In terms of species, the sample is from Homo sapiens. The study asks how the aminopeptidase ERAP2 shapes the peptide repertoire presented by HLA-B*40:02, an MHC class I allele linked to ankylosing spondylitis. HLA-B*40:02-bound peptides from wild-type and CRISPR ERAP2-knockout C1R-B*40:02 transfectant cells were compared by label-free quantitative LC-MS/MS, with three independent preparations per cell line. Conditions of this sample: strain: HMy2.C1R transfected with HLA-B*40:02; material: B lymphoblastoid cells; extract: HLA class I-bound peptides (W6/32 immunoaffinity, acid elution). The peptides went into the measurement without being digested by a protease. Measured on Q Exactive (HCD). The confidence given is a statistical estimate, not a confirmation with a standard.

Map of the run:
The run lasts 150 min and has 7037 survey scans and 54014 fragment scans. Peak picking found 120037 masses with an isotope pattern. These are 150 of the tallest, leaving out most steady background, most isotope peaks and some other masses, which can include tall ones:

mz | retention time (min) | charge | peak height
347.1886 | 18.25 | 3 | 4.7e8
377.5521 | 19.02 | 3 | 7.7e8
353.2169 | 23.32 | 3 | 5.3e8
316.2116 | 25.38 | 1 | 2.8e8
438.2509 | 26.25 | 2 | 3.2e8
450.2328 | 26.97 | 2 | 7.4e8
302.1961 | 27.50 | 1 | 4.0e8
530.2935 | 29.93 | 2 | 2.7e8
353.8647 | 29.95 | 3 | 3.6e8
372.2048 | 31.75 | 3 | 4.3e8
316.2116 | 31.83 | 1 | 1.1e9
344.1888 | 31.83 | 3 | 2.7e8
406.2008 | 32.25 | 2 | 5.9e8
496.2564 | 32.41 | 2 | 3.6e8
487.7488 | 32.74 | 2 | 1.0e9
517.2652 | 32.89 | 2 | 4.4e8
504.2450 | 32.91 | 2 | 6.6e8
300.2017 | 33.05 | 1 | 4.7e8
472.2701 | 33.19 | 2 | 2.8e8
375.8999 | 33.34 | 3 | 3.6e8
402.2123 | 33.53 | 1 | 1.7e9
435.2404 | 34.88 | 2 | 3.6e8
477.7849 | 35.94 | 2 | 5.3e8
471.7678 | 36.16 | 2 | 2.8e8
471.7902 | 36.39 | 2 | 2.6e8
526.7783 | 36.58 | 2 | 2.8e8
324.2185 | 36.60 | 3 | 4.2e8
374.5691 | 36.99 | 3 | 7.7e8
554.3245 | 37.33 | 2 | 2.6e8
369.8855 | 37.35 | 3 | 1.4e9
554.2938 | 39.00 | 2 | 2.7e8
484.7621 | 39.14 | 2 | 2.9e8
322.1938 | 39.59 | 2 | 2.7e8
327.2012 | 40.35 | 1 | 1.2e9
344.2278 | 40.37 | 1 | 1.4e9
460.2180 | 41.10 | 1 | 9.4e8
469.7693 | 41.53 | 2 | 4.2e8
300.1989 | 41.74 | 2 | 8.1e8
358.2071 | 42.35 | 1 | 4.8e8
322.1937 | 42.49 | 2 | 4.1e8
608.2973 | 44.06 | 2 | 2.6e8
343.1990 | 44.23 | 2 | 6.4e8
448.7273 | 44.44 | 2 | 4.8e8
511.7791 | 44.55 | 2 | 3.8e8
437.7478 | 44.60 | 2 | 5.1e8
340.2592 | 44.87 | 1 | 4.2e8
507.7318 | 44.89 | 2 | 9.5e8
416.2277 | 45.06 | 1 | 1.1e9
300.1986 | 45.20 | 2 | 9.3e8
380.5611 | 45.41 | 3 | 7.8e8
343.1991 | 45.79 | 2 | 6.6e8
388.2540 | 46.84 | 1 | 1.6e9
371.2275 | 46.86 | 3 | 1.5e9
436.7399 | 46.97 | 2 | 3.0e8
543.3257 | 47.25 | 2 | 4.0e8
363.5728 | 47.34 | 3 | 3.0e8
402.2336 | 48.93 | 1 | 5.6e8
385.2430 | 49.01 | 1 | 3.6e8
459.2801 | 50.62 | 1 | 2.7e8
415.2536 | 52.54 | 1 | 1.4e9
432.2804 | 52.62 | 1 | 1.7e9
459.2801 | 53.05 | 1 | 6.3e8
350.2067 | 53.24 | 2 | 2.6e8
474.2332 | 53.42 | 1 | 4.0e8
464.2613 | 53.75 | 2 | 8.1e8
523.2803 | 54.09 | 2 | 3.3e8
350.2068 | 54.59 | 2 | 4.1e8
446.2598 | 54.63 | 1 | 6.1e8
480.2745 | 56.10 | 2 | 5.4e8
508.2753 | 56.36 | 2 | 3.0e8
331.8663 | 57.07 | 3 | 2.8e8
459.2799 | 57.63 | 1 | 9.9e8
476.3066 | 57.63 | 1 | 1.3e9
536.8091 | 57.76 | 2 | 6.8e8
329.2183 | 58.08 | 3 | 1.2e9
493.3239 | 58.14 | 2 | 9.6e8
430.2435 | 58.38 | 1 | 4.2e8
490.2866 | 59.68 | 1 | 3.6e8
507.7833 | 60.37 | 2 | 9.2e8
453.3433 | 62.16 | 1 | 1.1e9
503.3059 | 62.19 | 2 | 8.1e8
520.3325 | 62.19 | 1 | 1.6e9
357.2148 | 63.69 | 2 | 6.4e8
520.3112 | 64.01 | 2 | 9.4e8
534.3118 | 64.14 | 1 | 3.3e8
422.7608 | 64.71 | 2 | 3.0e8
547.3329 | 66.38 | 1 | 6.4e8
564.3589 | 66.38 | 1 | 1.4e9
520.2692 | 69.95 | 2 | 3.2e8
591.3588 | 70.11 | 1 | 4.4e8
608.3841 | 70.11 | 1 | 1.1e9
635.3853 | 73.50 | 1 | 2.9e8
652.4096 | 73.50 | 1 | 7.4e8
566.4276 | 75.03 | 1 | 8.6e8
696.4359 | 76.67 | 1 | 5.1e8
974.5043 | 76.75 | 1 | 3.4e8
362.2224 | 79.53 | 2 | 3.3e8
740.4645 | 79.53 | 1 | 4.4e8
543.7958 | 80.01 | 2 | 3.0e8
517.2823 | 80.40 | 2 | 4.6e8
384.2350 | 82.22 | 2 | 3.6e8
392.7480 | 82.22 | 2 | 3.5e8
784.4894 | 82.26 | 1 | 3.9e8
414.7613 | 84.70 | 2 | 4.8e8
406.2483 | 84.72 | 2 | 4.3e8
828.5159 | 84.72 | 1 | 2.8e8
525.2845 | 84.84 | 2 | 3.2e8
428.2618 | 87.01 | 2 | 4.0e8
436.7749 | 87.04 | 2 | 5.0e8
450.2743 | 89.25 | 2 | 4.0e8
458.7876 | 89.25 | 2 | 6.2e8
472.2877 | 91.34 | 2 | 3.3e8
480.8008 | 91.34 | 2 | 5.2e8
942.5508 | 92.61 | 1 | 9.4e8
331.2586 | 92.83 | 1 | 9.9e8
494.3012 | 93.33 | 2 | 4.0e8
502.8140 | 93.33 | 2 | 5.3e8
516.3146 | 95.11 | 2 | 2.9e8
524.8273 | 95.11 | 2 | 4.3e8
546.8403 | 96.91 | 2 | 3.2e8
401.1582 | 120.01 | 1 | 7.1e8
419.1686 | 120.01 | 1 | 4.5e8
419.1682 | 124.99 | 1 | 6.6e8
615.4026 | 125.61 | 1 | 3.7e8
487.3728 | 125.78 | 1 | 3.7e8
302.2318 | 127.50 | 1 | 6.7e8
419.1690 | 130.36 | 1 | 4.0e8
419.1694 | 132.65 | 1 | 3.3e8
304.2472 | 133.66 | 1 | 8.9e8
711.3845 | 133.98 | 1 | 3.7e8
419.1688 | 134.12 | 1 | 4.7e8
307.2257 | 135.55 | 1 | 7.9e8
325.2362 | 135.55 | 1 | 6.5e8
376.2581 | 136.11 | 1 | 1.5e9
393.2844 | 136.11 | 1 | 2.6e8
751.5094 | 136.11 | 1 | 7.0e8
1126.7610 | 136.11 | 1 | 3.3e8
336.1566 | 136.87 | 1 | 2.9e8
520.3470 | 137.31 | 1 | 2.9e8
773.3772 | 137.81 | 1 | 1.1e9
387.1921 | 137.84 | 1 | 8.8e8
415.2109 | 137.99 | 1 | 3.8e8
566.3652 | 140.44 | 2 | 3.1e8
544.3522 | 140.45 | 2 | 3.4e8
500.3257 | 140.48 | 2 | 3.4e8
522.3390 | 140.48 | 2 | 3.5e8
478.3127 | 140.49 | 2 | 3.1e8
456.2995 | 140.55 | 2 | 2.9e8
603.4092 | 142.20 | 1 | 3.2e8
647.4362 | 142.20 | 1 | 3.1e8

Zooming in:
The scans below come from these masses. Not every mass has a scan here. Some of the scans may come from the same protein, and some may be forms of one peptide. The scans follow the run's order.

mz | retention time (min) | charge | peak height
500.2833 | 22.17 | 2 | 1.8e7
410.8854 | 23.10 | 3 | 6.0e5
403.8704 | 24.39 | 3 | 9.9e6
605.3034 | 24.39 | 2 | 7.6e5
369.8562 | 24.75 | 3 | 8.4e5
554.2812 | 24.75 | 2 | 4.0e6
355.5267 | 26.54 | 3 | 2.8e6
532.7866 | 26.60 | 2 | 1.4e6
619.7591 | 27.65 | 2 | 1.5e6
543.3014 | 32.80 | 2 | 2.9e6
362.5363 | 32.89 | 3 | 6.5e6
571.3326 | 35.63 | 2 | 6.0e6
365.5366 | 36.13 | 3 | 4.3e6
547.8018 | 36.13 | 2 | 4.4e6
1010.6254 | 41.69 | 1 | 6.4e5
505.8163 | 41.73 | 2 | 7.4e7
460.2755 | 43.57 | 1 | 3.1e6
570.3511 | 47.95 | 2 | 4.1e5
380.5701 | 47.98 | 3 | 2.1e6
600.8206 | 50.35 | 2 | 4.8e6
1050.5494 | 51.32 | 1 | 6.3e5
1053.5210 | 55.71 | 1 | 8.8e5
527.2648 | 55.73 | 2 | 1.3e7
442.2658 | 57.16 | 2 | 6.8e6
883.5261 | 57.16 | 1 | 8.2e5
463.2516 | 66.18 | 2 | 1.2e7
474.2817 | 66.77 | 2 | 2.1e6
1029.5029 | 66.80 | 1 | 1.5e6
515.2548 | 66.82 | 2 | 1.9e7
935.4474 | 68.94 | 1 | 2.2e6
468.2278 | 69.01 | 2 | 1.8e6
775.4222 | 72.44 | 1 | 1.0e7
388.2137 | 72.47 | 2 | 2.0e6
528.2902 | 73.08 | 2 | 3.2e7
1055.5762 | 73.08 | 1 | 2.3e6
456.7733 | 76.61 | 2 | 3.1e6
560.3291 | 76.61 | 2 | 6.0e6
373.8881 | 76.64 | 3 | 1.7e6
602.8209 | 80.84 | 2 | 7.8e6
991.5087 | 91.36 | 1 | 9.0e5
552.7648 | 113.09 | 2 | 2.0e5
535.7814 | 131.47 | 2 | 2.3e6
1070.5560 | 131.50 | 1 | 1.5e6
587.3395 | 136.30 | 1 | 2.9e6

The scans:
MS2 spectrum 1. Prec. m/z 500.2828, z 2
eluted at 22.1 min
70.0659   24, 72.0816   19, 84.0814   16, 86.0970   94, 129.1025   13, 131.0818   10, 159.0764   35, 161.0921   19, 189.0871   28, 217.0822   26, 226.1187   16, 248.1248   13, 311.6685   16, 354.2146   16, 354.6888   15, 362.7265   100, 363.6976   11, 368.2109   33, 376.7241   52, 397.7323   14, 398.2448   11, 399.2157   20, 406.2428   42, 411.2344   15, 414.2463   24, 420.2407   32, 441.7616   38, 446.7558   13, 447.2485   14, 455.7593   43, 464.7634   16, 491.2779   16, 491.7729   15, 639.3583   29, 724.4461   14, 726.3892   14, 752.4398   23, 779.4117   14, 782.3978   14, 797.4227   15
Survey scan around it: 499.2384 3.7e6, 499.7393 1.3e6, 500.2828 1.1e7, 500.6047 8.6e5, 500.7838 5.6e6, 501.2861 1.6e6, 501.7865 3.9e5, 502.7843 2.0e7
Identified fragments: {"y2 +AA": 161.0921, "y3 +S": 248.1248, "b3 +REK": 414.2463, "b5 +PQ": 639.3583, "b6 +I": 752.4398, "b6^2": 376.7241, "b7^2 +S": 420.2407, "b8^2 +A": 455.7593, "b5-17^2": 311.6685, "b6-17^2": 368.2109, "b7-18^2": 411.2344, "b8-18^2": 446.7558, "b8-17^2": 447.2485, "a6": 724.4461, "prec-18^2": 491.2779, "prec-17^2": 491.7729, "int(SA-28)": 131.0818, "int(SA)": 159.0764, "int(PQ)": 226.1187, "int(KPQ)": 354.2146, "imm P": 70.0659, "imm K-17": 84.0814, "imm L/I": 86.0970}
First choice: REKPQISAA
Match probability: 0.99
Protein: Ubiquitin-associated protein 2 (UBAP2, Q5T6F2)

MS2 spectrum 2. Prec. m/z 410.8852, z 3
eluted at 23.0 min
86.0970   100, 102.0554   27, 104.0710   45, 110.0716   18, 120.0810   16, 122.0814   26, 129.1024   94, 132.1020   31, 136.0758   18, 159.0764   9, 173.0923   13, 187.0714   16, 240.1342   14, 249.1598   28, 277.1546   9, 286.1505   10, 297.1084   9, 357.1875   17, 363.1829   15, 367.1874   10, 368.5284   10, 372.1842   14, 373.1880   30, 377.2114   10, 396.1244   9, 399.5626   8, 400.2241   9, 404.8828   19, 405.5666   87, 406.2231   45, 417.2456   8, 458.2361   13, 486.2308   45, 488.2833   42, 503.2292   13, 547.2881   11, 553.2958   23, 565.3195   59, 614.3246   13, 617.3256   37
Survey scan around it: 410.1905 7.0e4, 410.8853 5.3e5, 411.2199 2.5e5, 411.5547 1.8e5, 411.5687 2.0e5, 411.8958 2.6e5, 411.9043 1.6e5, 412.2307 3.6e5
Identified fragments: {"y1 +L": 132.1020, "y3 +ER": 417.2456, "y4 +A": 488.2833, "y5 +E": 617.3256, "b2 +RE": 286.1505, "b3 +A": 357.1875, "b4 +E": 486.2308, "b5 +K": 614.3246, "b6^2 +E": 372.1842, "b6-18^2": 363.1829, "a4": 458.2361, "prec-18^3": 404.8828, "imm L/I": 86.0970, "imm E": 102.0554}
First choice: REAEKEAERL
Match probability: 0.99
Protein: Histone acetyltransferase KAT6B (KAT6B, Q8WYB5)

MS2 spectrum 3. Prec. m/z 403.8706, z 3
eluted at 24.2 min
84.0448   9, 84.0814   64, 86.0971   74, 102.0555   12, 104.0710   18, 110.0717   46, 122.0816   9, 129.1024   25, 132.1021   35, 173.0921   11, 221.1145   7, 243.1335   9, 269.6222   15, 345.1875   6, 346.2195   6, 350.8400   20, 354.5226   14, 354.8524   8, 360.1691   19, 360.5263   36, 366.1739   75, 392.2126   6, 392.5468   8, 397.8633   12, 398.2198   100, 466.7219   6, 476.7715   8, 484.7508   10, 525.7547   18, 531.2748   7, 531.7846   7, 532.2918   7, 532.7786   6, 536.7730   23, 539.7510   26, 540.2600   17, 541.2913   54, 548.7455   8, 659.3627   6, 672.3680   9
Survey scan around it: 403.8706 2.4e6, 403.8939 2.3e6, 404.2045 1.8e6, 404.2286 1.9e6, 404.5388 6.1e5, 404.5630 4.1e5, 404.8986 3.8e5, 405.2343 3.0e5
Identified fragments: {"y1 +L": 132.1021, "y6": 672.3680, "y9^2 +ERD": 536.7730, "b4^2": 269.6222, "b9^2": 539.7510, "y2-18": 243.1335, "b8-17^2": 466.7219, "prec-18^3": 397.8633, "imm E-18": 84.0448, "imm L/I": 86.0971, "imm E": 102.0555, "imm H": 110.0717}
First choice: HERDGRPTEL
Match probability: 0.90
Protein: VIP36-like protein (LMAN2L, Q9H0V9)

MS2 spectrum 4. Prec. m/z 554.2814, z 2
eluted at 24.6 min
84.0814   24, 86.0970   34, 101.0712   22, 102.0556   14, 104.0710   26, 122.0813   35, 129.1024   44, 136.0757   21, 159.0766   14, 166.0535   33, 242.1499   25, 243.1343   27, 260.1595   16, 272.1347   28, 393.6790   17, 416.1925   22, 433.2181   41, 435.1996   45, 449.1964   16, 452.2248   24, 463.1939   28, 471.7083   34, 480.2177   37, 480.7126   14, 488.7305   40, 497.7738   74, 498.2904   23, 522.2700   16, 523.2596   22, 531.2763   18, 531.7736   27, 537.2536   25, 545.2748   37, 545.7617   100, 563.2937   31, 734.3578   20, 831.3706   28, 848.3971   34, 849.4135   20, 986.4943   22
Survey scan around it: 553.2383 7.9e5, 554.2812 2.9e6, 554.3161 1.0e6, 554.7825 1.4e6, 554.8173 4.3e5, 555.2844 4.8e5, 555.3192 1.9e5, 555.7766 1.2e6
Identified fragments: {"y2 +QL": 260.1595, "y5 +NGN": 545.2748, "b2 +RD": 272.1347, "b3 +Y": 435.1996, "b4 +K": 563.2937, "b6 +NG": 734.3578, "b7 +N": 848.3971, "b8^2 +Q": 488.7305, "y2-18": 242.1499, "y2-17": 243.1343, "b7-17": 831.3706, "b7-17^2": 416.1925, "b8-17^2": 480.2177, "prec-17^2": 545.7617, "imm K-17": 84.0814, "imm L/I": 86.0970, "imm Q": 101.0712, "imm Y": 136.0757}
First choice: RDYKNGNQL
Match probability: 0.99
Protein: Chromodomain-helicase-DNA-binding protein 9 (CHD9, Q3L8U1)

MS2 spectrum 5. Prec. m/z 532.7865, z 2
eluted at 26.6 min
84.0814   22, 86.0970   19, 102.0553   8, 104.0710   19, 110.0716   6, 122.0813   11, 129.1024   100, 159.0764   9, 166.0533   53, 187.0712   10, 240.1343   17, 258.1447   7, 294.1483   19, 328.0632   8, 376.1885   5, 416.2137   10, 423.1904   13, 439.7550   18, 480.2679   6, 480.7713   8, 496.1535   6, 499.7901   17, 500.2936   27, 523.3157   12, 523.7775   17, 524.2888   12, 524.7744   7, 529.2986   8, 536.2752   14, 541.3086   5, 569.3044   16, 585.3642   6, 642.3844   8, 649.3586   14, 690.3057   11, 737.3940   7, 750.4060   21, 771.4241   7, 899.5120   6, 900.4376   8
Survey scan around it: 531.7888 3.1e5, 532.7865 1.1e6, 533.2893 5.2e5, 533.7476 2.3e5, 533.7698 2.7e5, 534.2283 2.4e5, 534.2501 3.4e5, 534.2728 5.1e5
Identified fragments: {"y1 +M[Oxidation]": 166.0533, "y2 +K": 294.1483, "y3 +E": 423.1904, "y4 +I": 536.2752, "y5 +L": 649.3586, "y6 +T": 750.4060, "y7^2 +K": 439.7550, "b2 +GE": 187.0712, "b4 +KT": 416.2137, "b5 +L": 529.2986, "b6 +I": 642.3844, "b7 +E": 771.4241, "b8 +K": 899.5120, "y5-64": 585.3642, "a2": 159.0764, "prec-18^2": 523.7775, "int(EK-18)": 240.1343, "int(EK)": 258.1447, "imm K-17": 84.0814, "imm L/I": 86.0970, "imm E": 102.0553}
First choice: GEKTLIEKM[Oxidation]
Match probability: 0.99
Protein: Ubiquitin carboxyl-terminal hydrolase 38 (USP38, Q8NB14)

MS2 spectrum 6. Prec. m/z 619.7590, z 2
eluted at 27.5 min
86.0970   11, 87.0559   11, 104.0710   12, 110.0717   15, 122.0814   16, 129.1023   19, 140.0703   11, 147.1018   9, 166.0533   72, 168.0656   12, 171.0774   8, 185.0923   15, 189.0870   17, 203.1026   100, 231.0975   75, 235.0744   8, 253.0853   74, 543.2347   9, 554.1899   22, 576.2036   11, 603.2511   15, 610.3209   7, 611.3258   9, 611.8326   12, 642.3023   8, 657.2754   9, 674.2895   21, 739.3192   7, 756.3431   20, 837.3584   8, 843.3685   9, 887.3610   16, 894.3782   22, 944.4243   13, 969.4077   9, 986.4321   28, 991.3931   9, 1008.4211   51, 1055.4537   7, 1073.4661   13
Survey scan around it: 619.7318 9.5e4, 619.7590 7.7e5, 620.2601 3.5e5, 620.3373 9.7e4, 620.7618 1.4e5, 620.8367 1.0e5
Identified fragments: {"y1 +M[Oxidation]": 166.0533, "y2 +S": 253.0853, "y5 +HNV": 603.2511, "y6 +A": 674.2895, "y7 +Y": 837.3584, "y8 +G": 894.3782, "y9 +N": 1008.4211, "b2 +TE": 231.0975, "b8": 887.3610, "b9 +V": 986.4321, "b10 +S": 1073.4661, "y2-64": 189.0870, "y2-18": 235.0744, "y9-64": 944.4243, "y9-17": 991.3931, "b9-17": 969.4077, "b10-18": 1055.4537, "a2": 203.1026, "imm N": 87.0559, "imm H": 110.0717}
First choice: TENGYAHNVSM[Oxidation]
Match probability: 0.99
Protein: Kinetochore protein NDC80 homolog (NDC80, O14777)

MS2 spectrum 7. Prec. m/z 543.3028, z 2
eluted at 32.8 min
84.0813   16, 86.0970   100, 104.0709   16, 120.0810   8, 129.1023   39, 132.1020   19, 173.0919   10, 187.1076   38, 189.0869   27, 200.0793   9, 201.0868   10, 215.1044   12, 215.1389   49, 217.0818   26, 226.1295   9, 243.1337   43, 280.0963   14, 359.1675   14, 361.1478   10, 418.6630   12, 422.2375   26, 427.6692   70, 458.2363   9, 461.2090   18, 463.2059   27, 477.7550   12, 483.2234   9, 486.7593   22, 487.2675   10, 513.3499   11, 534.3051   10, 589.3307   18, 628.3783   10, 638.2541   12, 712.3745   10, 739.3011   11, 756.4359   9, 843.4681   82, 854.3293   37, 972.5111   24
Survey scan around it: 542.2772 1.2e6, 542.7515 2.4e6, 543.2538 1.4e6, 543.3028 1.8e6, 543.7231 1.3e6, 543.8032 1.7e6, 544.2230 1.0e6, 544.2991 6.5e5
Identified fragments: {"y1 +L": 132.1020, "y4 +RPK": 513.3499, "y5 +D": 628.3783, "y6 +Q": 756.4359, "y7 +S": 843.4681, "y7^2": 422.2375, "y8 +E": 972.5111, "y8^2": 486.7593, "b2 +IE": 243.1337, "b8^2": 477.7550, "a2": 215.1389, "int(ES-28)": 189.0869, "int(ES)": 217.0818, "imm K-17": 84.0813, "imm L/I": 86.0970}
First choice: IESQDRPKL
Match probability: 0.99
Protein: Dipeptidyl peptidase 8 (DPP8, Q6V1X1)

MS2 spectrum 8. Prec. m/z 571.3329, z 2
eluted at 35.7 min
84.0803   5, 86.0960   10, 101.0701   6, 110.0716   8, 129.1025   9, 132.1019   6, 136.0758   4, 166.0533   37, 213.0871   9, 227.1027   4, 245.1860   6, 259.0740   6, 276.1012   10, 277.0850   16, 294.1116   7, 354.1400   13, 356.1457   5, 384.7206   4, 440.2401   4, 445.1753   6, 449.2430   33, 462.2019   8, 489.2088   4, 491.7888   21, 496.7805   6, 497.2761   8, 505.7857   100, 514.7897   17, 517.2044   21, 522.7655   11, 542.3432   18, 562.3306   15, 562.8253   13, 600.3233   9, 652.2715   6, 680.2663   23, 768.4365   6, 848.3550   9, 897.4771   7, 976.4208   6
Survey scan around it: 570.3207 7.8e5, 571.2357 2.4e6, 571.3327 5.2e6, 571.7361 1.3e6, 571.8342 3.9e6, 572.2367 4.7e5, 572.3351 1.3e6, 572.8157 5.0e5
Identified fragments: {"y1 +L": 132.1019, "y2 +L": 245.1860, "y5 +PEE": 600.3233, "b4": 542.3432, "b6 +PE": 768.4365, "b6^2": 384.7206, "b7 +E": 897.4771, "b7^2": 449.2430, "b8^2 +L": 505.7857, "b7-18^2": 440.2401, "b8-18^2": 496.7805, "b8-17^2": 497.2761, "prec-18^2": 562.3306, "int(PE)": 227.1027, "int(PEE)": 356.1457, "imm K-17": 84.0803, "imm L/I": 86.0960}
First choice: REKKPEELL
Match probability: 0.80
Competing matches: REKKPEELI 0.15
Protein: Histone acetyltransferase KAT6B (KAT6B, Q8WYB5) (or a close relative)
Further peaks fit a co-eluting peptide: SEHYYPAQM[Oxidation] [z=2] - y1 166.0533, y2 294.1116, b3 354.1400, y4 462.2019, b4 517.2044, b5 680.2663, b7 848.3550, b8 976.4208

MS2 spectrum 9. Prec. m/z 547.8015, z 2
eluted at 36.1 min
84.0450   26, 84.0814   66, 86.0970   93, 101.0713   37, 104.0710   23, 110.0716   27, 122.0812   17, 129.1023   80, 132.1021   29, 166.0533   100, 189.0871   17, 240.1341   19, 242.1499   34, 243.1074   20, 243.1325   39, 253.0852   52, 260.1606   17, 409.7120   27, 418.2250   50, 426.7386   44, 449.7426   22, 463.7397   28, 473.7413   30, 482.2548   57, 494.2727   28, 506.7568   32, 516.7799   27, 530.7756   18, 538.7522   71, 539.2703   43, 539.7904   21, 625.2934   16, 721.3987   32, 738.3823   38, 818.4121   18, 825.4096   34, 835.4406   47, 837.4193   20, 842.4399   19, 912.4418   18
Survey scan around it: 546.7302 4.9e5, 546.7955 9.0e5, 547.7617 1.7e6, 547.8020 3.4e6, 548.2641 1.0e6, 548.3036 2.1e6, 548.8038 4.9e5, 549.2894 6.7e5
Identified fragments: {"y1 +L": 132.1021, "y2 +Q": 260.1606, "b4": 494.2727, "b6 +NL": 721.3987, "b7 +N": 835.4406, "b7^2": 418.2250, "b8^2 +Q": 482.2548, "y2-18": 242.1499, "y2-17": 243.1325, "b2-18": 240.1341, "b7-17": 818.4121, "b7-17^2": 409.7120, "b8-17^2": 473.7413, "imm E-18": 84.0450, "imm K-17": 84.0814, "imm L/I": 86.0970, "imm Q": 101.0713, "imm H": 110.0716}
First choice: KEVHNLNQL
Match probability: 0.99
Protein: Centrosomal protein of 55 kDa (CEP55, Q53EZ4)

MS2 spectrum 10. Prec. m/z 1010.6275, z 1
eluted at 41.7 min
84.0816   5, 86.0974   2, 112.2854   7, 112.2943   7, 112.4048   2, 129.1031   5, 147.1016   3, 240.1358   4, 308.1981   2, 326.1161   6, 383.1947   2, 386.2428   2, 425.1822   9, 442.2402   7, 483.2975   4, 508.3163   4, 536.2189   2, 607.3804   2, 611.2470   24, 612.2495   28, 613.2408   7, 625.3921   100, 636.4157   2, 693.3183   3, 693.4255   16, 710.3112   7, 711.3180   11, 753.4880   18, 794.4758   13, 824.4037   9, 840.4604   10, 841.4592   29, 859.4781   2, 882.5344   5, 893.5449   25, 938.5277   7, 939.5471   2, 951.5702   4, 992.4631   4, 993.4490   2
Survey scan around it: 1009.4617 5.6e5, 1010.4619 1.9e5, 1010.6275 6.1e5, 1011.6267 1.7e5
Identified fragments: {"y6": 625.3921, "y7 +K": 753.4880, "y8 +E": 882.5344, "b3 +KEK": 386.2428, "b4 +P": 483.2975, "b6 +PI": 693.4255, "b7 +T": 794.4758, "b8 +V": 893.5449, "y6-18": 607.3804, "int(PPI)": 308.1981, "int(PPITV)": 508.3163, "imm K-17": 84.0816, "imm L/I": 86.0974}
First choice: KEKPPITVV
Match probability: 0.99
Protein: Phosphoribosyl pyrophosphate synthase-associated protein 1 (PRPSAP1, Q14558) (or a close relative)

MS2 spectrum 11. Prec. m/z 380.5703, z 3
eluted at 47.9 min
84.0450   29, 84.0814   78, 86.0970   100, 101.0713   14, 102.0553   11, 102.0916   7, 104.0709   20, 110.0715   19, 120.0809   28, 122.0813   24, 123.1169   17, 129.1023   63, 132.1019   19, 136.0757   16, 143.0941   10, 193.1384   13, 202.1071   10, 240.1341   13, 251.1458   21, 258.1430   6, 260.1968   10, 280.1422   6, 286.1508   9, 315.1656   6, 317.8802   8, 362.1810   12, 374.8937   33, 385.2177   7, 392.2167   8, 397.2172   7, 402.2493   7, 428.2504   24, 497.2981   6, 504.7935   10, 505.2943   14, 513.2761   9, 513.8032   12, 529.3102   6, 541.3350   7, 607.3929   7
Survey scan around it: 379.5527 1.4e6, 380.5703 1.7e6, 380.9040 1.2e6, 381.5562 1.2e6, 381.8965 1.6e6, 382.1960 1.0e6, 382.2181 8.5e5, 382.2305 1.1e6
Identified fragments: {"y1 +L": 132.1019, "y2 +K": 260.1968, "y5 +PHI": 607.3929, "b2 +KE": 258.1430, "y8-18^2": 497.2981, "b2-18": 240.1341, "prec-17^3": 374.8937, "imm E-18": 84.0450, "imm K-17": 84.0814, "imm L/I": 86.0970, "imm E": 102.0553, "imm H": 110.0715, "imm F": 120.0809}
First choice: KEKFPHIKL
Match probability: 0.99
Protein: CDK5 and ABL1 enzyme substrate 1 (CABLES1, Q8TDN4)

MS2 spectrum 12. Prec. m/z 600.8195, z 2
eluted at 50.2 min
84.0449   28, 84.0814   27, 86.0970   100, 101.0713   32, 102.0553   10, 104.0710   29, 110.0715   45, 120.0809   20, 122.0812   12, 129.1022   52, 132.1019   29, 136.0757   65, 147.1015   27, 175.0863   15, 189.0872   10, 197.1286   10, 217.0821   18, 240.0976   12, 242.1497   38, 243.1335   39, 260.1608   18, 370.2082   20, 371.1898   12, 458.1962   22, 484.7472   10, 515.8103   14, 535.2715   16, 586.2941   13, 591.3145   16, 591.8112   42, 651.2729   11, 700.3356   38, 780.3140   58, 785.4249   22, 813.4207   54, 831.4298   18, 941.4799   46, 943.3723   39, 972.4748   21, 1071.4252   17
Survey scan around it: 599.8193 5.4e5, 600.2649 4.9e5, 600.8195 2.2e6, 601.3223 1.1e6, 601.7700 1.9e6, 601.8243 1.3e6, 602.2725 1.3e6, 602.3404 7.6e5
Identified fragments: {"y1 +L": 132.1019, "y2 +Q": 260.1608, "b5": 586.2941, "b7 +GG": 700.3356, "b8 +I": 813.4207, "b9 +Q": 941.4799, "b10^2 +Q": 535.2715, "y2-18": 242.1497, "y2-17": 243.1335, "y3-18": 370.2082, "y3-17": 371.1898, "a8": 785.4249, "prec-18^2": 591.8112, "imm E-18": 84.0449, "imm L/I": 86.0970, "imm Q": 101.0713, "imm E": 102.0553}
First choice: RESNVGGIQQL
Match probability: 0.99
Protein: Chromodomain-helicase-DNA-binding protein 9 (CHD9, Q3L8U1)

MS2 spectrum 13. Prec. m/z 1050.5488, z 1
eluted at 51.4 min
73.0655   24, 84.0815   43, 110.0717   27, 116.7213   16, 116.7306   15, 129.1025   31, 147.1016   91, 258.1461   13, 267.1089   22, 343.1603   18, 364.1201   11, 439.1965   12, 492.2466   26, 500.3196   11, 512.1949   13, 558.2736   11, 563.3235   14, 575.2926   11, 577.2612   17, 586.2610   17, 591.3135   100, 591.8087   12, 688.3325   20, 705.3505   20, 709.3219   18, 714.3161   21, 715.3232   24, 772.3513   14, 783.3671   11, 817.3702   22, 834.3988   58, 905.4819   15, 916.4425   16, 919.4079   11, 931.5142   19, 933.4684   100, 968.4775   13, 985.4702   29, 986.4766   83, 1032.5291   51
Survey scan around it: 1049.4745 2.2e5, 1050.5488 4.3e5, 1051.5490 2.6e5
Identified fragments: {"b2 +KE": 258.1461, "b4 +YA": 492.2466, "b5 +V": 591.3135, "b6 +N": 705.3505, "b7 +E": 834.3988, "b8 +V": 933.4684, "b6-17": 688.3325, "b7-17": 817.3702, "b8-17": 916.4425, "prec-18": 1032.5291, "int(VNE)": 343.1603, "imm K-17": 84.0815}
First choice: KEYAVNEVV
Match probability: 0.99
Protein: Mortality factor 4-like protein 2 (MORF4L2, Q15014) (or a close relative)
Further peaks fit a co-eluting peptide: HETAFQGM[Oxidation]L [z=1] - b2 267.1089, b4 439.1965, b5 586.2610, b6 714.3161, y7 783.3671

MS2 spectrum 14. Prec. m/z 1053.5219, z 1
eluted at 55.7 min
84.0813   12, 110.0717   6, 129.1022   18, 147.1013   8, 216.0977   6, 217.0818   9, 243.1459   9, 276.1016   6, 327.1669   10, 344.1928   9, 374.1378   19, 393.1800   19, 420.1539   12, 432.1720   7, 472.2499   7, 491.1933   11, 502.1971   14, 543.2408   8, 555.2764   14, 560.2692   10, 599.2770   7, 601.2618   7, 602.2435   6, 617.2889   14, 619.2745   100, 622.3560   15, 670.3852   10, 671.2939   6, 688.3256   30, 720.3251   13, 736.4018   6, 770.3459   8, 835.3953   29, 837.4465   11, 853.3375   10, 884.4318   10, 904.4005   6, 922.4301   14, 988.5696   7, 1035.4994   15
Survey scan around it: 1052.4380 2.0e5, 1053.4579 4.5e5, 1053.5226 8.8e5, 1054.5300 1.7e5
Identified fragments: {"y6": 622.3560, "y7 +N": 736.4018, "y8 +T": 837.4465, "b2 +SE": 217.0818, "b4 +TN": 432.1720, "b5 +K": 560.2692, "b6 +G": 617.2889, "b7 +A": 688.3256, "b8 +F": 835.3953, "b9 +S": 922.4301, "b5-17": 543.2408, "b6-18": 599.2770, "b7-17": 671.2939, "int(TNK)": 344.1928, "imm K-17": 84.0813}
First choice: SETNKGAFSL
Match probability: 0.99
Protein: Tyrosine-protein kinase Blk (BLK, P51451)

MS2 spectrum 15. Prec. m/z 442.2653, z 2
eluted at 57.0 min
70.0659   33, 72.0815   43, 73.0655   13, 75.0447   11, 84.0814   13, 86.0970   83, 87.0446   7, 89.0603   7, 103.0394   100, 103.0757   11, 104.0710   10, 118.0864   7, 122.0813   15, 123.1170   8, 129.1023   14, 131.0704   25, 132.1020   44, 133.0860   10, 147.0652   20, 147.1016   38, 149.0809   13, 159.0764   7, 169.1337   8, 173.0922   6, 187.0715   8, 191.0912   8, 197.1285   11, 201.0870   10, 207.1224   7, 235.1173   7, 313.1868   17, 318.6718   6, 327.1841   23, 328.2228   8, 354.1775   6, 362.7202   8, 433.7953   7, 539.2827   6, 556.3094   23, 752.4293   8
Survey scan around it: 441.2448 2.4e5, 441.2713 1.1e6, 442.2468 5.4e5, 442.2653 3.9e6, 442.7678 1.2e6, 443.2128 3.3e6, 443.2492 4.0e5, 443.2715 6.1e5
Identified fragments: {"y1 +L": 132.1020, "y3 +PV": 328.2228, "b2 +GE": 187.0715, "b5 +KQL": 556.3094, "b6^2 +P": 327.1841, "b7 +V": 752.4293, "b5-17": 539.2827, "b6-17^2": 318.6718, "a2": 159.0764, "int(PV-28)": 169.1337, "int(PV)": 197.1285, "imm P": 70.0659, "imm V": 72.0815, "imm K-17": 84.0814, "imm L/I": 86.0970}
First choice: GEKQLPVL
Match probability: 0.90
Protein: Microtubule-associated protein 1 light chain 3 beta 2 (MAP1LC3B2, A6NCE7) (or a close relative)

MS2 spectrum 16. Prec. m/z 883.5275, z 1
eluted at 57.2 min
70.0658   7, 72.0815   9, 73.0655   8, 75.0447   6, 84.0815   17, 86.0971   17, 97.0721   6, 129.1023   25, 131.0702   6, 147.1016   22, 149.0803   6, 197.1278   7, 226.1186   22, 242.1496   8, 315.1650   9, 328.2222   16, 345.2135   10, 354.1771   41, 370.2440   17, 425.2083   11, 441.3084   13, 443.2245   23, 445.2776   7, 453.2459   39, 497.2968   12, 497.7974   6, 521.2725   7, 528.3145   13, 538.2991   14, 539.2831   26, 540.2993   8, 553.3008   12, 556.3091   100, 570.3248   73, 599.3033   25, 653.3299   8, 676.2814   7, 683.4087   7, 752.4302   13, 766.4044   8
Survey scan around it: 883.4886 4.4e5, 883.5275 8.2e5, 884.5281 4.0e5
The same neutral mass as scan 15, in a different charge state and at about the same time. Recurring here: that scan's b5, b7 and y3.
Identified fragments: {"y3 +PVL": 328.2222, "y4 +L": 441.3084, "b3 +GEK": 315.1650, "b4 +Q": 443.2245, "b5 +L": 556.3091, "b7 +PV": 752.4302, "b5-18": 538.2991, "b5-17": 539.2831, "a5": 528.3145, "int(KQL)": 370.2440, "imm P": 70.0658, "imm V": 72.0815, "imm K-17": 84.0815, "imm L/I": 86.0971}
First choice: GEKQLPVL
Match probability: 0.99
Protein: Microtubule-associated protein 1 light chain 3 beta 2 (MAP1LC3B2, A6NCE7) (or a close relative)
Further peaks fit a co-eluting peptide: AEIPQQVV [z=1] - y3 345.2135, y5 570.3248, y6 683.4087, b7 766.4044

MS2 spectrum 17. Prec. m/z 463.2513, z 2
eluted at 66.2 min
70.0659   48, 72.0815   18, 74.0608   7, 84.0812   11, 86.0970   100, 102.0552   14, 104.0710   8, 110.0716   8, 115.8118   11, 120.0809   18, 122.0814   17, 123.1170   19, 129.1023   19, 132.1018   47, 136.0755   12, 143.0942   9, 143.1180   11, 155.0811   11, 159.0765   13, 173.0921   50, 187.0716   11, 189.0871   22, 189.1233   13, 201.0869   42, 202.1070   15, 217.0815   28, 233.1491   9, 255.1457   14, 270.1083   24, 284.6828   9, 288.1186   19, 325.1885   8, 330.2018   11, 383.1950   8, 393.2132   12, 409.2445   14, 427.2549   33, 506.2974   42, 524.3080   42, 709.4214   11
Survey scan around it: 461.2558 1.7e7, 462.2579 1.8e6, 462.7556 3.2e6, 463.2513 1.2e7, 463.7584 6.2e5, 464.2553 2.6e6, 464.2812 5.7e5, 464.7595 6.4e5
Identified fragments: {"y2 +HV": 255.1457, "y6": 709.4214, "b2 +SE": 217.0815, "a2": 189.0871, "imm V": 72.0815, "imm L/I": 86.0970, "imm E": 102.0552, "imm H": 110.0716}
First choice: SEVEIIHV
Match probability: 0.30
Protein: Dipeptidyl peptidase 8 (DPP8, Q6V1X1), if the peptide is right
Further peaks fit a co-eluting peptide: AESLPPPTL [z=2] - y1 132.1018, b2 201.0869, y2 233.1491, b3 288.1186, y3 330.2018, y4 427.2549, y5 524.3080

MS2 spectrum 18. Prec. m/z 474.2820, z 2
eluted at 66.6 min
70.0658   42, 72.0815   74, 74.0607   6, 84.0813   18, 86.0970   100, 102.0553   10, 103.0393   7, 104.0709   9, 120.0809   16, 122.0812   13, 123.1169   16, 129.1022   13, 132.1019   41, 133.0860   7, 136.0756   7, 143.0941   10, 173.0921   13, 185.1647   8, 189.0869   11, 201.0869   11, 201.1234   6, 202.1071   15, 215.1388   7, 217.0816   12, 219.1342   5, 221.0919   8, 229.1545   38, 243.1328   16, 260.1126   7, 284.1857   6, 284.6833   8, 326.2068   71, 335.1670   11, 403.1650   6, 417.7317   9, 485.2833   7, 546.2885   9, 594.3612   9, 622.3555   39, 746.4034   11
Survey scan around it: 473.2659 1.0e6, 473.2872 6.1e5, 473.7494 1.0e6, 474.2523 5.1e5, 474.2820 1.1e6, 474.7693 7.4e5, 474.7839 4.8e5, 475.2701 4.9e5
Identified fragments: {"y1 +L": 132.1019, "y2 +P": 229.1545, "y3 +P": 326.2068, "b6": 622.3555, "a6": 594.3612, "imm P": 70.0658, "imm K-17": 84.0813, "imm L/I": 86.0970}
First choice: KDAPPLPPL
Match probability: 0.65
Protein: Tyrosine-protein kinase Blk (BLK, P51451), if the peptide is right

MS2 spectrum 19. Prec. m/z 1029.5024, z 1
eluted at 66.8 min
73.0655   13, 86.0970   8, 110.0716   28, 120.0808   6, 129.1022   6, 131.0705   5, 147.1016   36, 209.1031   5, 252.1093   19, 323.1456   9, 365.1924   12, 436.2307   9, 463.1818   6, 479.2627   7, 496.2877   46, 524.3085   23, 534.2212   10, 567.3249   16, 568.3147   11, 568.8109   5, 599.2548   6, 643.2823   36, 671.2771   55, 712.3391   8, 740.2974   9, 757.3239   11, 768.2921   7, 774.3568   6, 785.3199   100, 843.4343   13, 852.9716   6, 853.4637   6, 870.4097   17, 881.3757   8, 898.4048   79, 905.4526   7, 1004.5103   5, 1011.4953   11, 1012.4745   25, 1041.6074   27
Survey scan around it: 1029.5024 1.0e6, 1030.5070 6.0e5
Identified fragments: {"y4": 496.2877, "y5 +A": 567.3249, "y7 +FE": 843.4343, "b4": 463.1818, "b5 +A": 534.2212, "b6 +H": 671.2771, "b7 +N": 785.3199, "b8 +I": 898.4048, "y4-17": 479.2627, "b7-17": 768.2921, "b8-17": 881.3757, "a6": 643.2823, "a7": 757.3239, "a8": 870.4097, "prec-18": 1011.4953, "prec-17": 1012.4745, "int(AH)": 209.1031, "int(HN)": 252.1093, "int(AHN)": 323.1456, "int(HNI)": 365.1924, "int(AHNI)": 436.2307, "imm L/I": 86.0970, "imm H": 110.0716, "imm F": 120.0808}
First choice: ADFEAHNIL
Match probability: 0.99
Protein: GMP synthase [glutamine-hydrolyzing] (GMPS, P49915)

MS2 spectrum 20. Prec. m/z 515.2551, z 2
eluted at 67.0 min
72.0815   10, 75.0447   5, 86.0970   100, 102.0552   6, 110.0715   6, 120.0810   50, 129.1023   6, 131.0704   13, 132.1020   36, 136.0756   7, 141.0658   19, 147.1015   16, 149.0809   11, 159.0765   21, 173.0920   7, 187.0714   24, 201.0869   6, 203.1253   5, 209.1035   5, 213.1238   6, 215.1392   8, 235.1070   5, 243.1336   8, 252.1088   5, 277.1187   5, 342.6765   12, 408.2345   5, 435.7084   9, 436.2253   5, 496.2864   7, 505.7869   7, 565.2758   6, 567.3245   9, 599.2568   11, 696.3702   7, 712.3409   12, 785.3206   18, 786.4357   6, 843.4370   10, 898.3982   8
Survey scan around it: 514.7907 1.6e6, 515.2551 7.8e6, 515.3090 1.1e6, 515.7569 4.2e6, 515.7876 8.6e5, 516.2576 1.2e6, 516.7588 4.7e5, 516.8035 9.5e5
Same neutral mass as scan 19, at another charge and at about the same time. Shared peaks include scan 19's b7, b8, y4, y5 and y7.
Identified fragments: {"y1 +L": 132.1020, "y4 +HNI": 496.2864, "y5 +A": 567.3245, "y6 +E": 696.3702, "y7 +F": 843.4370, "b2 +AD": 187.0714, "b7": 785.3206, "b8 +I": 898.3982, "a2": 159.0765, "int(EA-28)": 173.0920, "int(EA)": 201.0869, "int(AH)": 209.1035, "int(HN)": 252.1088, "int(FE)": 277.1187, "imm L/I": 86.0970, "imm E": 102.0552, "imm H": 110.0715, "imm F": 120.0810}
First choice: ADFEAHNIL
Match probability: 0.99
Protein: GMP synthase [glutamine-hydrolyzing] (GMPS, P49915)

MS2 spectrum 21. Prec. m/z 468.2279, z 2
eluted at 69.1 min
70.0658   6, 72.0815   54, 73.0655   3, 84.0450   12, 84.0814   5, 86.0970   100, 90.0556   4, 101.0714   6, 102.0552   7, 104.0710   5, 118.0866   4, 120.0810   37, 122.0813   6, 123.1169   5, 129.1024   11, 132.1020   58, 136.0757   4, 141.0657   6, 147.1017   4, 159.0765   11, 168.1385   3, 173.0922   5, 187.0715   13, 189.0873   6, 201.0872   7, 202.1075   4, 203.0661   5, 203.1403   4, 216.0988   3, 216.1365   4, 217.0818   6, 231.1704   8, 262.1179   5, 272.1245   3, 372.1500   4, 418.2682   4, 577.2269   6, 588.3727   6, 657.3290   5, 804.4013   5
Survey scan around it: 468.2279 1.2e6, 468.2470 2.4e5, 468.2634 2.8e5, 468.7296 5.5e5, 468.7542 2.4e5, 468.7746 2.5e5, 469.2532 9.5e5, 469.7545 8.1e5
Identified fragments: {"y1 +L": 132.1020, "y2 +V": 231.1704, "b2 +GE": 187.0715, "b5 +FNE": 577.2269, "a2": 159.0765, "int(FN)": 262.1179, "int(NEQ)": 372.1500, "imm V": 72.0815, "imm E-18": 84.0450, "imm L/I": 86.0970, "imm Q": 101.0714, "imm E": 102.0552, "imm F": 120.0810}
First choice: GEFNEQVL
Match probability: 0.90
Protein: Serine/threonine-protein kinase SIK2 (SIK2, Q9H0K1)

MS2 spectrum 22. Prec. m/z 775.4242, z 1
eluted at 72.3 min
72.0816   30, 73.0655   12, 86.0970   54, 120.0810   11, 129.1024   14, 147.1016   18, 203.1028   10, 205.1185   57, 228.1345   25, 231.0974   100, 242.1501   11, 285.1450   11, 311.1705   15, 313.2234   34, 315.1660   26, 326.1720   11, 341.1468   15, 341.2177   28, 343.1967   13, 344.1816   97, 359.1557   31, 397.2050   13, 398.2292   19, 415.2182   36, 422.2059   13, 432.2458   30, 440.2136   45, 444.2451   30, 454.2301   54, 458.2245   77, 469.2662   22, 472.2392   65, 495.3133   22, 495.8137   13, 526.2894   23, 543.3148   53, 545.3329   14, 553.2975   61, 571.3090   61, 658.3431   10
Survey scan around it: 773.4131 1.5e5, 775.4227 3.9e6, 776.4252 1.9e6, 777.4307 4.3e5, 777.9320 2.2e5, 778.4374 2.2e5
Identified fragments: {"y2 +SV": 205.1185, "y5 +AGV": 432.2458, "y6 +I": 545.3329, "b2 +TE": 231.0974, "b3 +I": 344.1816, "b4 +A": 415.2182, "b5 +G": 472.2392, "b6 +V": 571.3090, "b7 +S": 658.3431, "y4-18": 343.1967, "b4-18": 397.2050, "b5-18": 454.2301, "b6-18": 553.2975, "a2": 203.1028, "a5": 444.2451, "a6": 543.3148, "int(AGV)": 228.1345, "int(IAG)": 242.1501, "int(AGVS)": 315.1660, "int(IAGV)": 341.2177, "imm V": 72.0816, "imm L/I": 86.0970}
First choice: TEIAGVSV
Match probability: 0.90
Protein: Exportin-1 (XPO1, O14980)

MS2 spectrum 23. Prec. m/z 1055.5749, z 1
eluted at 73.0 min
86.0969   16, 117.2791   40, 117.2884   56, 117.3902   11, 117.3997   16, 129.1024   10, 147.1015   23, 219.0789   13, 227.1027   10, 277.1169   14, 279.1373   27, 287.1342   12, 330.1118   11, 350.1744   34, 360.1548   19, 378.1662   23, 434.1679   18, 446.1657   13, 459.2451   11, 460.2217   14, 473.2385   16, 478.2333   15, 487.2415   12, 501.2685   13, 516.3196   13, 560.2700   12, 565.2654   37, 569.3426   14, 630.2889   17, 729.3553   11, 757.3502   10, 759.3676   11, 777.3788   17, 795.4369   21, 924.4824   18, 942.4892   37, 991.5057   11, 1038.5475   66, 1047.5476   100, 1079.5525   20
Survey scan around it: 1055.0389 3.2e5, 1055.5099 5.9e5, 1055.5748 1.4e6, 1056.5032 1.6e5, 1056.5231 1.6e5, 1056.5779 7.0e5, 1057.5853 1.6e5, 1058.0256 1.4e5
Identified fragments: {"y4": 487.2415, "b5": 569.3426, "b7 +PE": 795.4369, "b8 +E": 924.4824, "prec-17": 1038.5475, "imm L/I": 86.0969}
First choice: RELGLPEEL
Match probability: 0.90
Protein: GMP synthase [glutamine-hydrolyzing] (GMPS, P49915)

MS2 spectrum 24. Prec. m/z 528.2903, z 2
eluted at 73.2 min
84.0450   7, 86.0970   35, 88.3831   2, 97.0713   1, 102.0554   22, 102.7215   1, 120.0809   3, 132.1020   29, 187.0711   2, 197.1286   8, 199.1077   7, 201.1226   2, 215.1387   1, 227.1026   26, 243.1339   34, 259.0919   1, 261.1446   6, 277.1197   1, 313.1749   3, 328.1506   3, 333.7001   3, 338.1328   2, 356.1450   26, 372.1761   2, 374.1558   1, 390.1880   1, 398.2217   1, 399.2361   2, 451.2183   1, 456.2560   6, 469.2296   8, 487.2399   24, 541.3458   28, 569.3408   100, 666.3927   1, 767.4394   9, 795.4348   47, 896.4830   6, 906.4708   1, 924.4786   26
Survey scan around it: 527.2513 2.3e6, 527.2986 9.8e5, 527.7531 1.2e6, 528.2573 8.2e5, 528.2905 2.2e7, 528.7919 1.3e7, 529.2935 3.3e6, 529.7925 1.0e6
The same neutral mass as scan 23, at another charge and at about the same time. Recurring here: that scan's b5, b7, b8 and y4.
Identified fragments: {"y1 +L": 132.1020, "y2 +E": 261.1446, "y3 +E": 390.1880, "y4 +P": 487.2399, "b3 +REL": 399.2361, "b4 +G": 456.2560, "b5 +L": 569.3408, "b6 +P": 666.3927, "b6^2": 333.7001, "b7 +E": 795.4348, "b7^2": 398.2217, "b8 +E": 924.4786, "y2-18": 243.1339, "y3-18": 372.1761, "y4-18": 469.2296, "b8-18": 906.4708, "a5": 541.3458, "a7": 767.4394, "a8": 896.4830, "int(PE-28)": 199.1077, "int(PE)": 227.1026, "int(EE)": 259.0919, "int(PEE-18)": 338.1328, "int(PEE)": 356.1450, "imm E-18": 84.0450, "imm L/I": 86.0970, "imm E": 102.0554}
First choice: RELGLPEEL
Match probability: 0.98
Protein: GMP synthase [glutamine-hydrolyzing] (GMPS, P49915)

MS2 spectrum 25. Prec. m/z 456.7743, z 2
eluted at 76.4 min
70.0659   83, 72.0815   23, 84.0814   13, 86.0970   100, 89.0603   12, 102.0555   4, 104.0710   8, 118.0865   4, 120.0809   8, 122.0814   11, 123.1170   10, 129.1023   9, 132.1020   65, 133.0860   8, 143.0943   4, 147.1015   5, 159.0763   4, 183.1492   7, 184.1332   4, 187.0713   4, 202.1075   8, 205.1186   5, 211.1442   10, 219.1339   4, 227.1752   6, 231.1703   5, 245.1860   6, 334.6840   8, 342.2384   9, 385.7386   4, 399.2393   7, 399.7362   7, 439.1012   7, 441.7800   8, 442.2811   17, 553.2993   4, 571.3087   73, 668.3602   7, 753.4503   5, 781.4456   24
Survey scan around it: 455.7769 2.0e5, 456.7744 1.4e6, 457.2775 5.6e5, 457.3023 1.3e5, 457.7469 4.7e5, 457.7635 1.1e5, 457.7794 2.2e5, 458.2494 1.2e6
Identified fragments: {"y1 +L": 132.1020, "y2 +L": 245.1860, "y3 +P": 342.2384, "b5": 571.3087, "b6 +P": 668.3602, "b6^2": 334.6840, "b7 +L": 781.4456, "y2-18": 227.1752, "b5-18": 553.2993, "a7": 753.4503, "int(PL-28)": 183.1492, "int(PL)": 211.1442, "imm P": 70.0659, "imm K-17": 84.0814, "imm L/I": 86.0970, "imm E": 102.0555}
First choice: KALEEPLL
Match probability: 0.40
Competing matches: KELEAPLI 0.25

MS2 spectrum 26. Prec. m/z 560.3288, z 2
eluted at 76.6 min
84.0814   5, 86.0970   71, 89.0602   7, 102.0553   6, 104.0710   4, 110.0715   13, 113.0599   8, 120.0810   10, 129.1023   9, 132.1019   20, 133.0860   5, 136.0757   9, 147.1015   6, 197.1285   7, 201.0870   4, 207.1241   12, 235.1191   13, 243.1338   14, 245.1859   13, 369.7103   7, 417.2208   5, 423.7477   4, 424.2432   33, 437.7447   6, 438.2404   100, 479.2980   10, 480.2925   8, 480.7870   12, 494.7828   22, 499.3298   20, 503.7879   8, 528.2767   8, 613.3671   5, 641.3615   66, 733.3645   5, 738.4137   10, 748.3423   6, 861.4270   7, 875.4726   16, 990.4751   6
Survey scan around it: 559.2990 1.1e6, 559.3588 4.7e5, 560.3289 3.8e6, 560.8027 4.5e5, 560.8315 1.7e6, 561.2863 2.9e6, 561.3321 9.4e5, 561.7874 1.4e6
Identified fragments: {"y1 +L": 132.1019, "y2 +L": 245.1859, "y4 +PH": 479.2980, "b4": 528.2767, "b5 +L": 641.3615, "b6 +P": 738.4137, "b6^2": 369.7103, "b7 +H": 875.4726, "b7^2": 438.2404, "b8^2 +L": 494.7828, "a5": 613.3671, "int(PH-28)": 207.1241, "int(PH)": 235.1191, "int(EL)": 243.1338, "imm L/I": 86.0970, "imm E": 102.0553, "imm H": 110.0715}
First choice: REELLPHLL
Match probability: 0.99
Protein: Transportin-2 (TNPO2, O14787)

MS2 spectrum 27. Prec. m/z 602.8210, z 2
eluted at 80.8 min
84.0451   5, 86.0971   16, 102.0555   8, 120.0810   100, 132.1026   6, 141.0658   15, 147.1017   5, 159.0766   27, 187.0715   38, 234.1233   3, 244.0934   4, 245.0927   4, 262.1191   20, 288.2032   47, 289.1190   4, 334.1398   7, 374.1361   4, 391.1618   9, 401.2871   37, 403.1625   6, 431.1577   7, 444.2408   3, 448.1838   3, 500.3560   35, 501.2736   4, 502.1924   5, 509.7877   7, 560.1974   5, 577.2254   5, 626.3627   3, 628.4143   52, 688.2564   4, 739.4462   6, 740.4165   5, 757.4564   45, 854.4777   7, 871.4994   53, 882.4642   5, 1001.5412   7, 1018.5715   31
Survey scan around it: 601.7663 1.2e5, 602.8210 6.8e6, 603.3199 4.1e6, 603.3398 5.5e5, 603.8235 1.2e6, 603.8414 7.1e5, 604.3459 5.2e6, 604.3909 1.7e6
Relative to scan 21, the neutral mass is about 269.19 Da heavier. The peaks in common include scan 21's b2, b5 and y1. Shifted by that mass: that scan's y2 to 500.3560 (y4 here).
Identified fragments: {"y1 +L": 132.1026, "y2 +R": 288.2032, "y3 +L": 401.2871, "y4 +V": 500.3560, "y5 +Q": 628.4143, "y6 +E": 757.4564, "y7 +N": 871.4994, "y8 +F": 1018.5715, "y8^2": 509.7877, "b2 +GE": 187.0715, "b3 +F": 334.1398, "b4 +N": 448.1838, "b5 +E": 577.2254, "y6-18": 739.4462, "y7-17": 854.4777, "y8-17": 1001.5412, "y8-17^2": 501.2736, "b4-17": 431.1577, "b5-17": 560.1974, "b6-17": 688.2564, "a2": 159.0766, "int(FN-28)": 234.1233, "int(NE)": 244.0934, "int(FN)": 262.1191, "int(EFN)": 391.1618, "imm E-18": 84.0451, "imm L/I": 86.0971, "imm E": 102.0555, "imm F": 120.0810}
First choice: GEFNEQVLRL
Match probability: 0.99
Protein: Serine/threonine-protein kinase SIK2 (SIK2, Q9H0K1)

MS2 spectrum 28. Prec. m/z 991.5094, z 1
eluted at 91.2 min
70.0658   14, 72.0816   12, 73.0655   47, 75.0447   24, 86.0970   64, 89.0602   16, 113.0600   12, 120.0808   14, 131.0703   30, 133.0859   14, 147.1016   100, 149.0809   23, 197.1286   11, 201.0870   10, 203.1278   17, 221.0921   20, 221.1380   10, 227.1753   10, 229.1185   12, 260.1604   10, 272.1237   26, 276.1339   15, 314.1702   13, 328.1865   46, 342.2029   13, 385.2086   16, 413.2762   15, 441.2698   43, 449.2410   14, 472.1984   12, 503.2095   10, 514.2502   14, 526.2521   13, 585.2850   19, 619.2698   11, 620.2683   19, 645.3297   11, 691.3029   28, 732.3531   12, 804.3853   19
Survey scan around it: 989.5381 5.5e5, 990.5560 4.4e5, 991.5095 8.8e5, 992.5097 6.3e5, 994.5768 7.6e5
Identified fragments: {"y2 +QL": 260.1604, "b2 +AE": 201.0870, "b3 +A": 272.1237, "b4 +I": 385.2086, "b5 +E": 514.2502, "b6 +A": 585.2850, "b7 +F": 732.3531, "int(EAI)": 314.1702, "imm L/I": 86.0970, "imm F": 120.0808}
First choice: AEAIEAFQL
Match probability: 0.99
Protein: E3 ubiquitin-protein ligase UHRF2 (UHRF2, Q96PU4)

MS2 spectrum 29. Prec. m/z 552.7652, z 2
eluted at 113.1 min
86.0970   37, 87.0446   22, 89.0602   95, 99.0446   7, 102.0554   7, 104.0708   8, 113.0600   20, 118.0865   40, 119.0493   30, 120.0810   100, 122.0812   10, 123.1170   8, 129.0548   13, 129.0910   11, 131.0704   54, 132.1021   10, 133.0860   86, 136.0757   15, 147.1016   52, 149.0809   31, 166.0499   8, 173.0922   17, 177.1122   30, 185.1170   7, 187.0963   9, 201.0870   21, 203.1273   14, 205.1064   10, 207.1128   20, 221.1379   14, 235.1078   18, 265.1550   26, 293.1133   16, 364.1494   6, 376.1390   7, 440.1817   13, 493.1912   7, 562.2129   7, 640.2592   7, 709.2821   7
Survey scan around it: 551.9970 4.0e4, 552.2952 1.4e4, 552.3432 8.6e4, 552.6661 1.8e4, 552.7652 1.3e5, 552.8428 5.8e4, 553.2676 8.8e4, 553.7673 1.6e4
Identified fragments: {"y1 +V": 118.0865, "y2 +F": 265.1550, "b2 +AE": 201.0870, "b3 +Y": 364.1494, "b4 +E": 493.1912, "b5 +F": 640.2592, "a2": 173.0922, "int(YEF)": 440.1817, "imm L/I": 86.0970, "imm E": 102.0554, "imm F": 120.0810, "imm Y": 136.0757}
First choice: AEYEFLSFV
Match probability: 0.99
Protein: Oligoribonuclease, mitochondrial (REXO2, Q9Y3B8)

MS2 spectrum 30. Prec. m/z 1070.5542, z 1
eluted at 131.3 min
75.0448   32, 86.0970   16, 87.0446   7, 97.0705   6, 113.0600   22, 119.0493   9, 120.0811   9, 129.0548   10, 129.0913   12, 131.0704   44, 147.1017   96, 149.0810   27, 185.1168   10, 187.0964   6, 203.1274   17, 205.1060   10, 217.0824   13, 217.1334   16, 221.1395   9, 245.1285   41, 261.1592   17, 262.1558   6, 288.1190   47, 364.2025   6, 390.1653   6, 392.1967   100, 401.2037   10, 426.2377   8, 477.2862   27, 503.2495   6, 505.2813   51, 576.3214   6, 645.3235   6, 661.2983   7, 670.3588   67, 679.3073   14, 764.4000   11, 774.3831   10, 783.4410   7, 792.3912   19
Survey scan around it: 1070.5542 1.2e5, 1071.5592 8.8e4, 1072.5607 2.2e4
Identified fragments: {"y3 +FLF": 426.2377, "y5 +PF": 670.3588, "y6 +L": 783.4410, "b2 +SE": 217.0824, "b3 +A": 288.1190, "b4 +L": 401.2037, "b6 +PF": 645.3235, "b7 +F": 792.3912, "y2-18": 261.1592, "b7-18": 774.3831, "a7": 764.4000, "int(PFF)": 392.1967, "int(LPFF)": 505.2813, "imm L/I": 86.0970, "imm F": 120.0811}
First choice: SEALPFFLF
Match probability: 0.99
Protein: Kynurenine formamidase (AFMID, Q63HM1)

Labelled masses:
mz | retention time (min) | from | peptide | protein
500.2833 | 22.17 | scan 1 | REKPQISAA | UBAP2
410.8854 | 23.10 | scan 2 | REAEKEAERL | KAT6B
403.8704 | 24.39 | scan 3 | HERDGRPTEL | LMAN2L
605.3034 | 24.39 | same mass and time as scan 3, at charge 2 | HERDGRPTEL | LMAN2L
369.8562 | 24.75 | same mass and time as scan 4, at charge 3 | RDYKNGNQL | CHD9
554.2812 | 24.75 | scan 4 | RDYKNGNQL | CHD9
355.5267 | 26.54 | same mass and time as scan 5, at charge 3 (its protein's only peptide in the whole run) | GEKTLIEKM[Oxidation] | USP38 (rests on one peptide)
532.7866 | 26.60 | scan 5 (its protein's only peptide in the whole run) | GEKTLIEKM[Oxidation] | USP38 (rests on one peptide)
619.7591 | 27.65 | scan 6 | TENGYAHNVSM[Oxidation] | NDC80
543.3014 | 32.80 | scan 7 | IESQDRPKL | DPP8
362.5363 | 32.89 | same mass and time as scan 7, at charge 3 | IESQDRPKL | DPP8
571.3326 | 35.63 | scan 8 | REKKPEELL (I or L uncertain) | KAT6B (or a close relative)
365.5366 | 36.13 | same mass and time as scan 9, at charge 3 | KEVHNLNQL | CEP55
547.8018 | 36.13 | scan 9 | KEVHNLNQL | CEP55
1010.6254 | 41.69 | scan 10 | KEKPPITVV | PRPSAP1 (or a close relative)
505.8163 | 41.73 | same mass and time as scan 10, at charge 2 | KEKPPITVV | PRPSAP1 (or a close relative)
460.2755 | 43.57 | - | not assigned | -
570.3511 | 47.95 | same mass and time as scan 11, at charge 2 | KEKFPHIKL | CABLES1
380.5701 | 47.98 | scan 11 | KEKFPHIKL | CABLES1
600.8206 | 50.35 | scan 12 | RESNVGGIQQL | CHD9
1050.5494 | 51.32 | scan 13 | KEYAVNEVV | MORF4L2 (or a close relative)
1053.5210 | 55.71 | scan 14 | SETNKGAFSL | BLK
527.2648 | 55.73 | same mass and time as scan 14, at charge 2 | SETNKGAFSL | BLK
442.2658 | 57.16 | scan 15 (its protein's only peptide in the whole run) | GEKQLPVL | MAP1LC3B2 (or a close relative) (rests on one peptide)
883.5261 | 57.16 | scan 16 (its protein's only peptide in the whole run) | GEKQLPVL | MAP1LC3B2 (or a close relative) (rests on one peptide)
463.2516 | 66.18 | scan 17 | SEVEIIHV (only a guess) | DPP8, if the peptide is right
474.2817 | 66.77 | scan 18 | KDAPPLPPL (uncertain) | BLK, if the peptide is right
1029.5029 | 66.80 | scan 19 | ADFEAHNIL | GMPS
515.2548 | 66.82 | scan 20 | ADFEAHNIL | GMPS
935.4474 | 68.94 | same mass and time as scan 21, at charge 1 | GEFNEQVL | SIK2
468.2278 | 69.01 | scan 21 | GEFNEQVL | SIK2
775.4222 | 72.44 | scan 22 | TEIAGVSV | XPO1
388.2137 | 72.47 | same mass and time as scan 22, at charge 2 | TEIAGVSV | XPO1
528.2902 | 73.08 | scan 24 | RELGLPEEL | GMPS
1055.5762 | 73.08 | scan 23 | RELGLPEEL | GMPS
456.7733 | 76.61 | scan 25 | KALEEPLL (only a guess) | -
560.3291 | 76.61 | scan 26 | REELLPHLL | TNPO2
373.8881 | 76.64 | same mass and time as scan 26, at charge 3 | REELLPHLL | TNPO2
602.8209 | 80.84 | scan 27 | GEFNEQVLRL | SIK2
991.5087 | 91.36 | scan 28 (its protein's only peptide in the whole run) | AEAIEAFQL | UHRF2 (rests on one peptide)
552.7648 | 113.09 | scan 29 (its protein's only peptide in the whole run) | AEYEFLSFV | REXO2 (rests on one peptide)
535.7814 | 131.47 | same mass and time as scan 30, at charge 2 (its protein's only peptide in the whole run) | SEALPFFLF | AFMID (rests on one peptide)
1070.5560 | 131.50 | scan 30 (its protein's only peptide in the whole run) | SEALPFFLF | AFMID (rests on one peptide)
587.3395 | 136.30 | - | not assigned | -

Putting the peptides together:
- Scans 2 and 8: 2 peptides of Histone acetyltransferase KAT6B (KAT6B, Q8WYB5). These scans cover residues 227-235 and 1002-1011 of its 2073 residues. 1 of the peptides could also come from a close relative.
- Scans 4 and 12: 2 peptides of Chromodomain-helicase-DNA-binding protein 9 (CHD9, Q3L8U1). These scans cover residues 852-860 and 1337-1347 of its 2897 residues.
- Scans 19, 20, 23 and 24: 2 peptides of GMP synthase [glutamine-hydrolyzing] (GMPS, P49915). These scans cover residues 424-432 and 591-599 of its 693 residues.
- Scans 21 and 27: 2 peptides of Serine/threonine-protein kinase SIK2 (SIK2, Q9H0K1). These scans cover residues 294-303 of its 926 residues.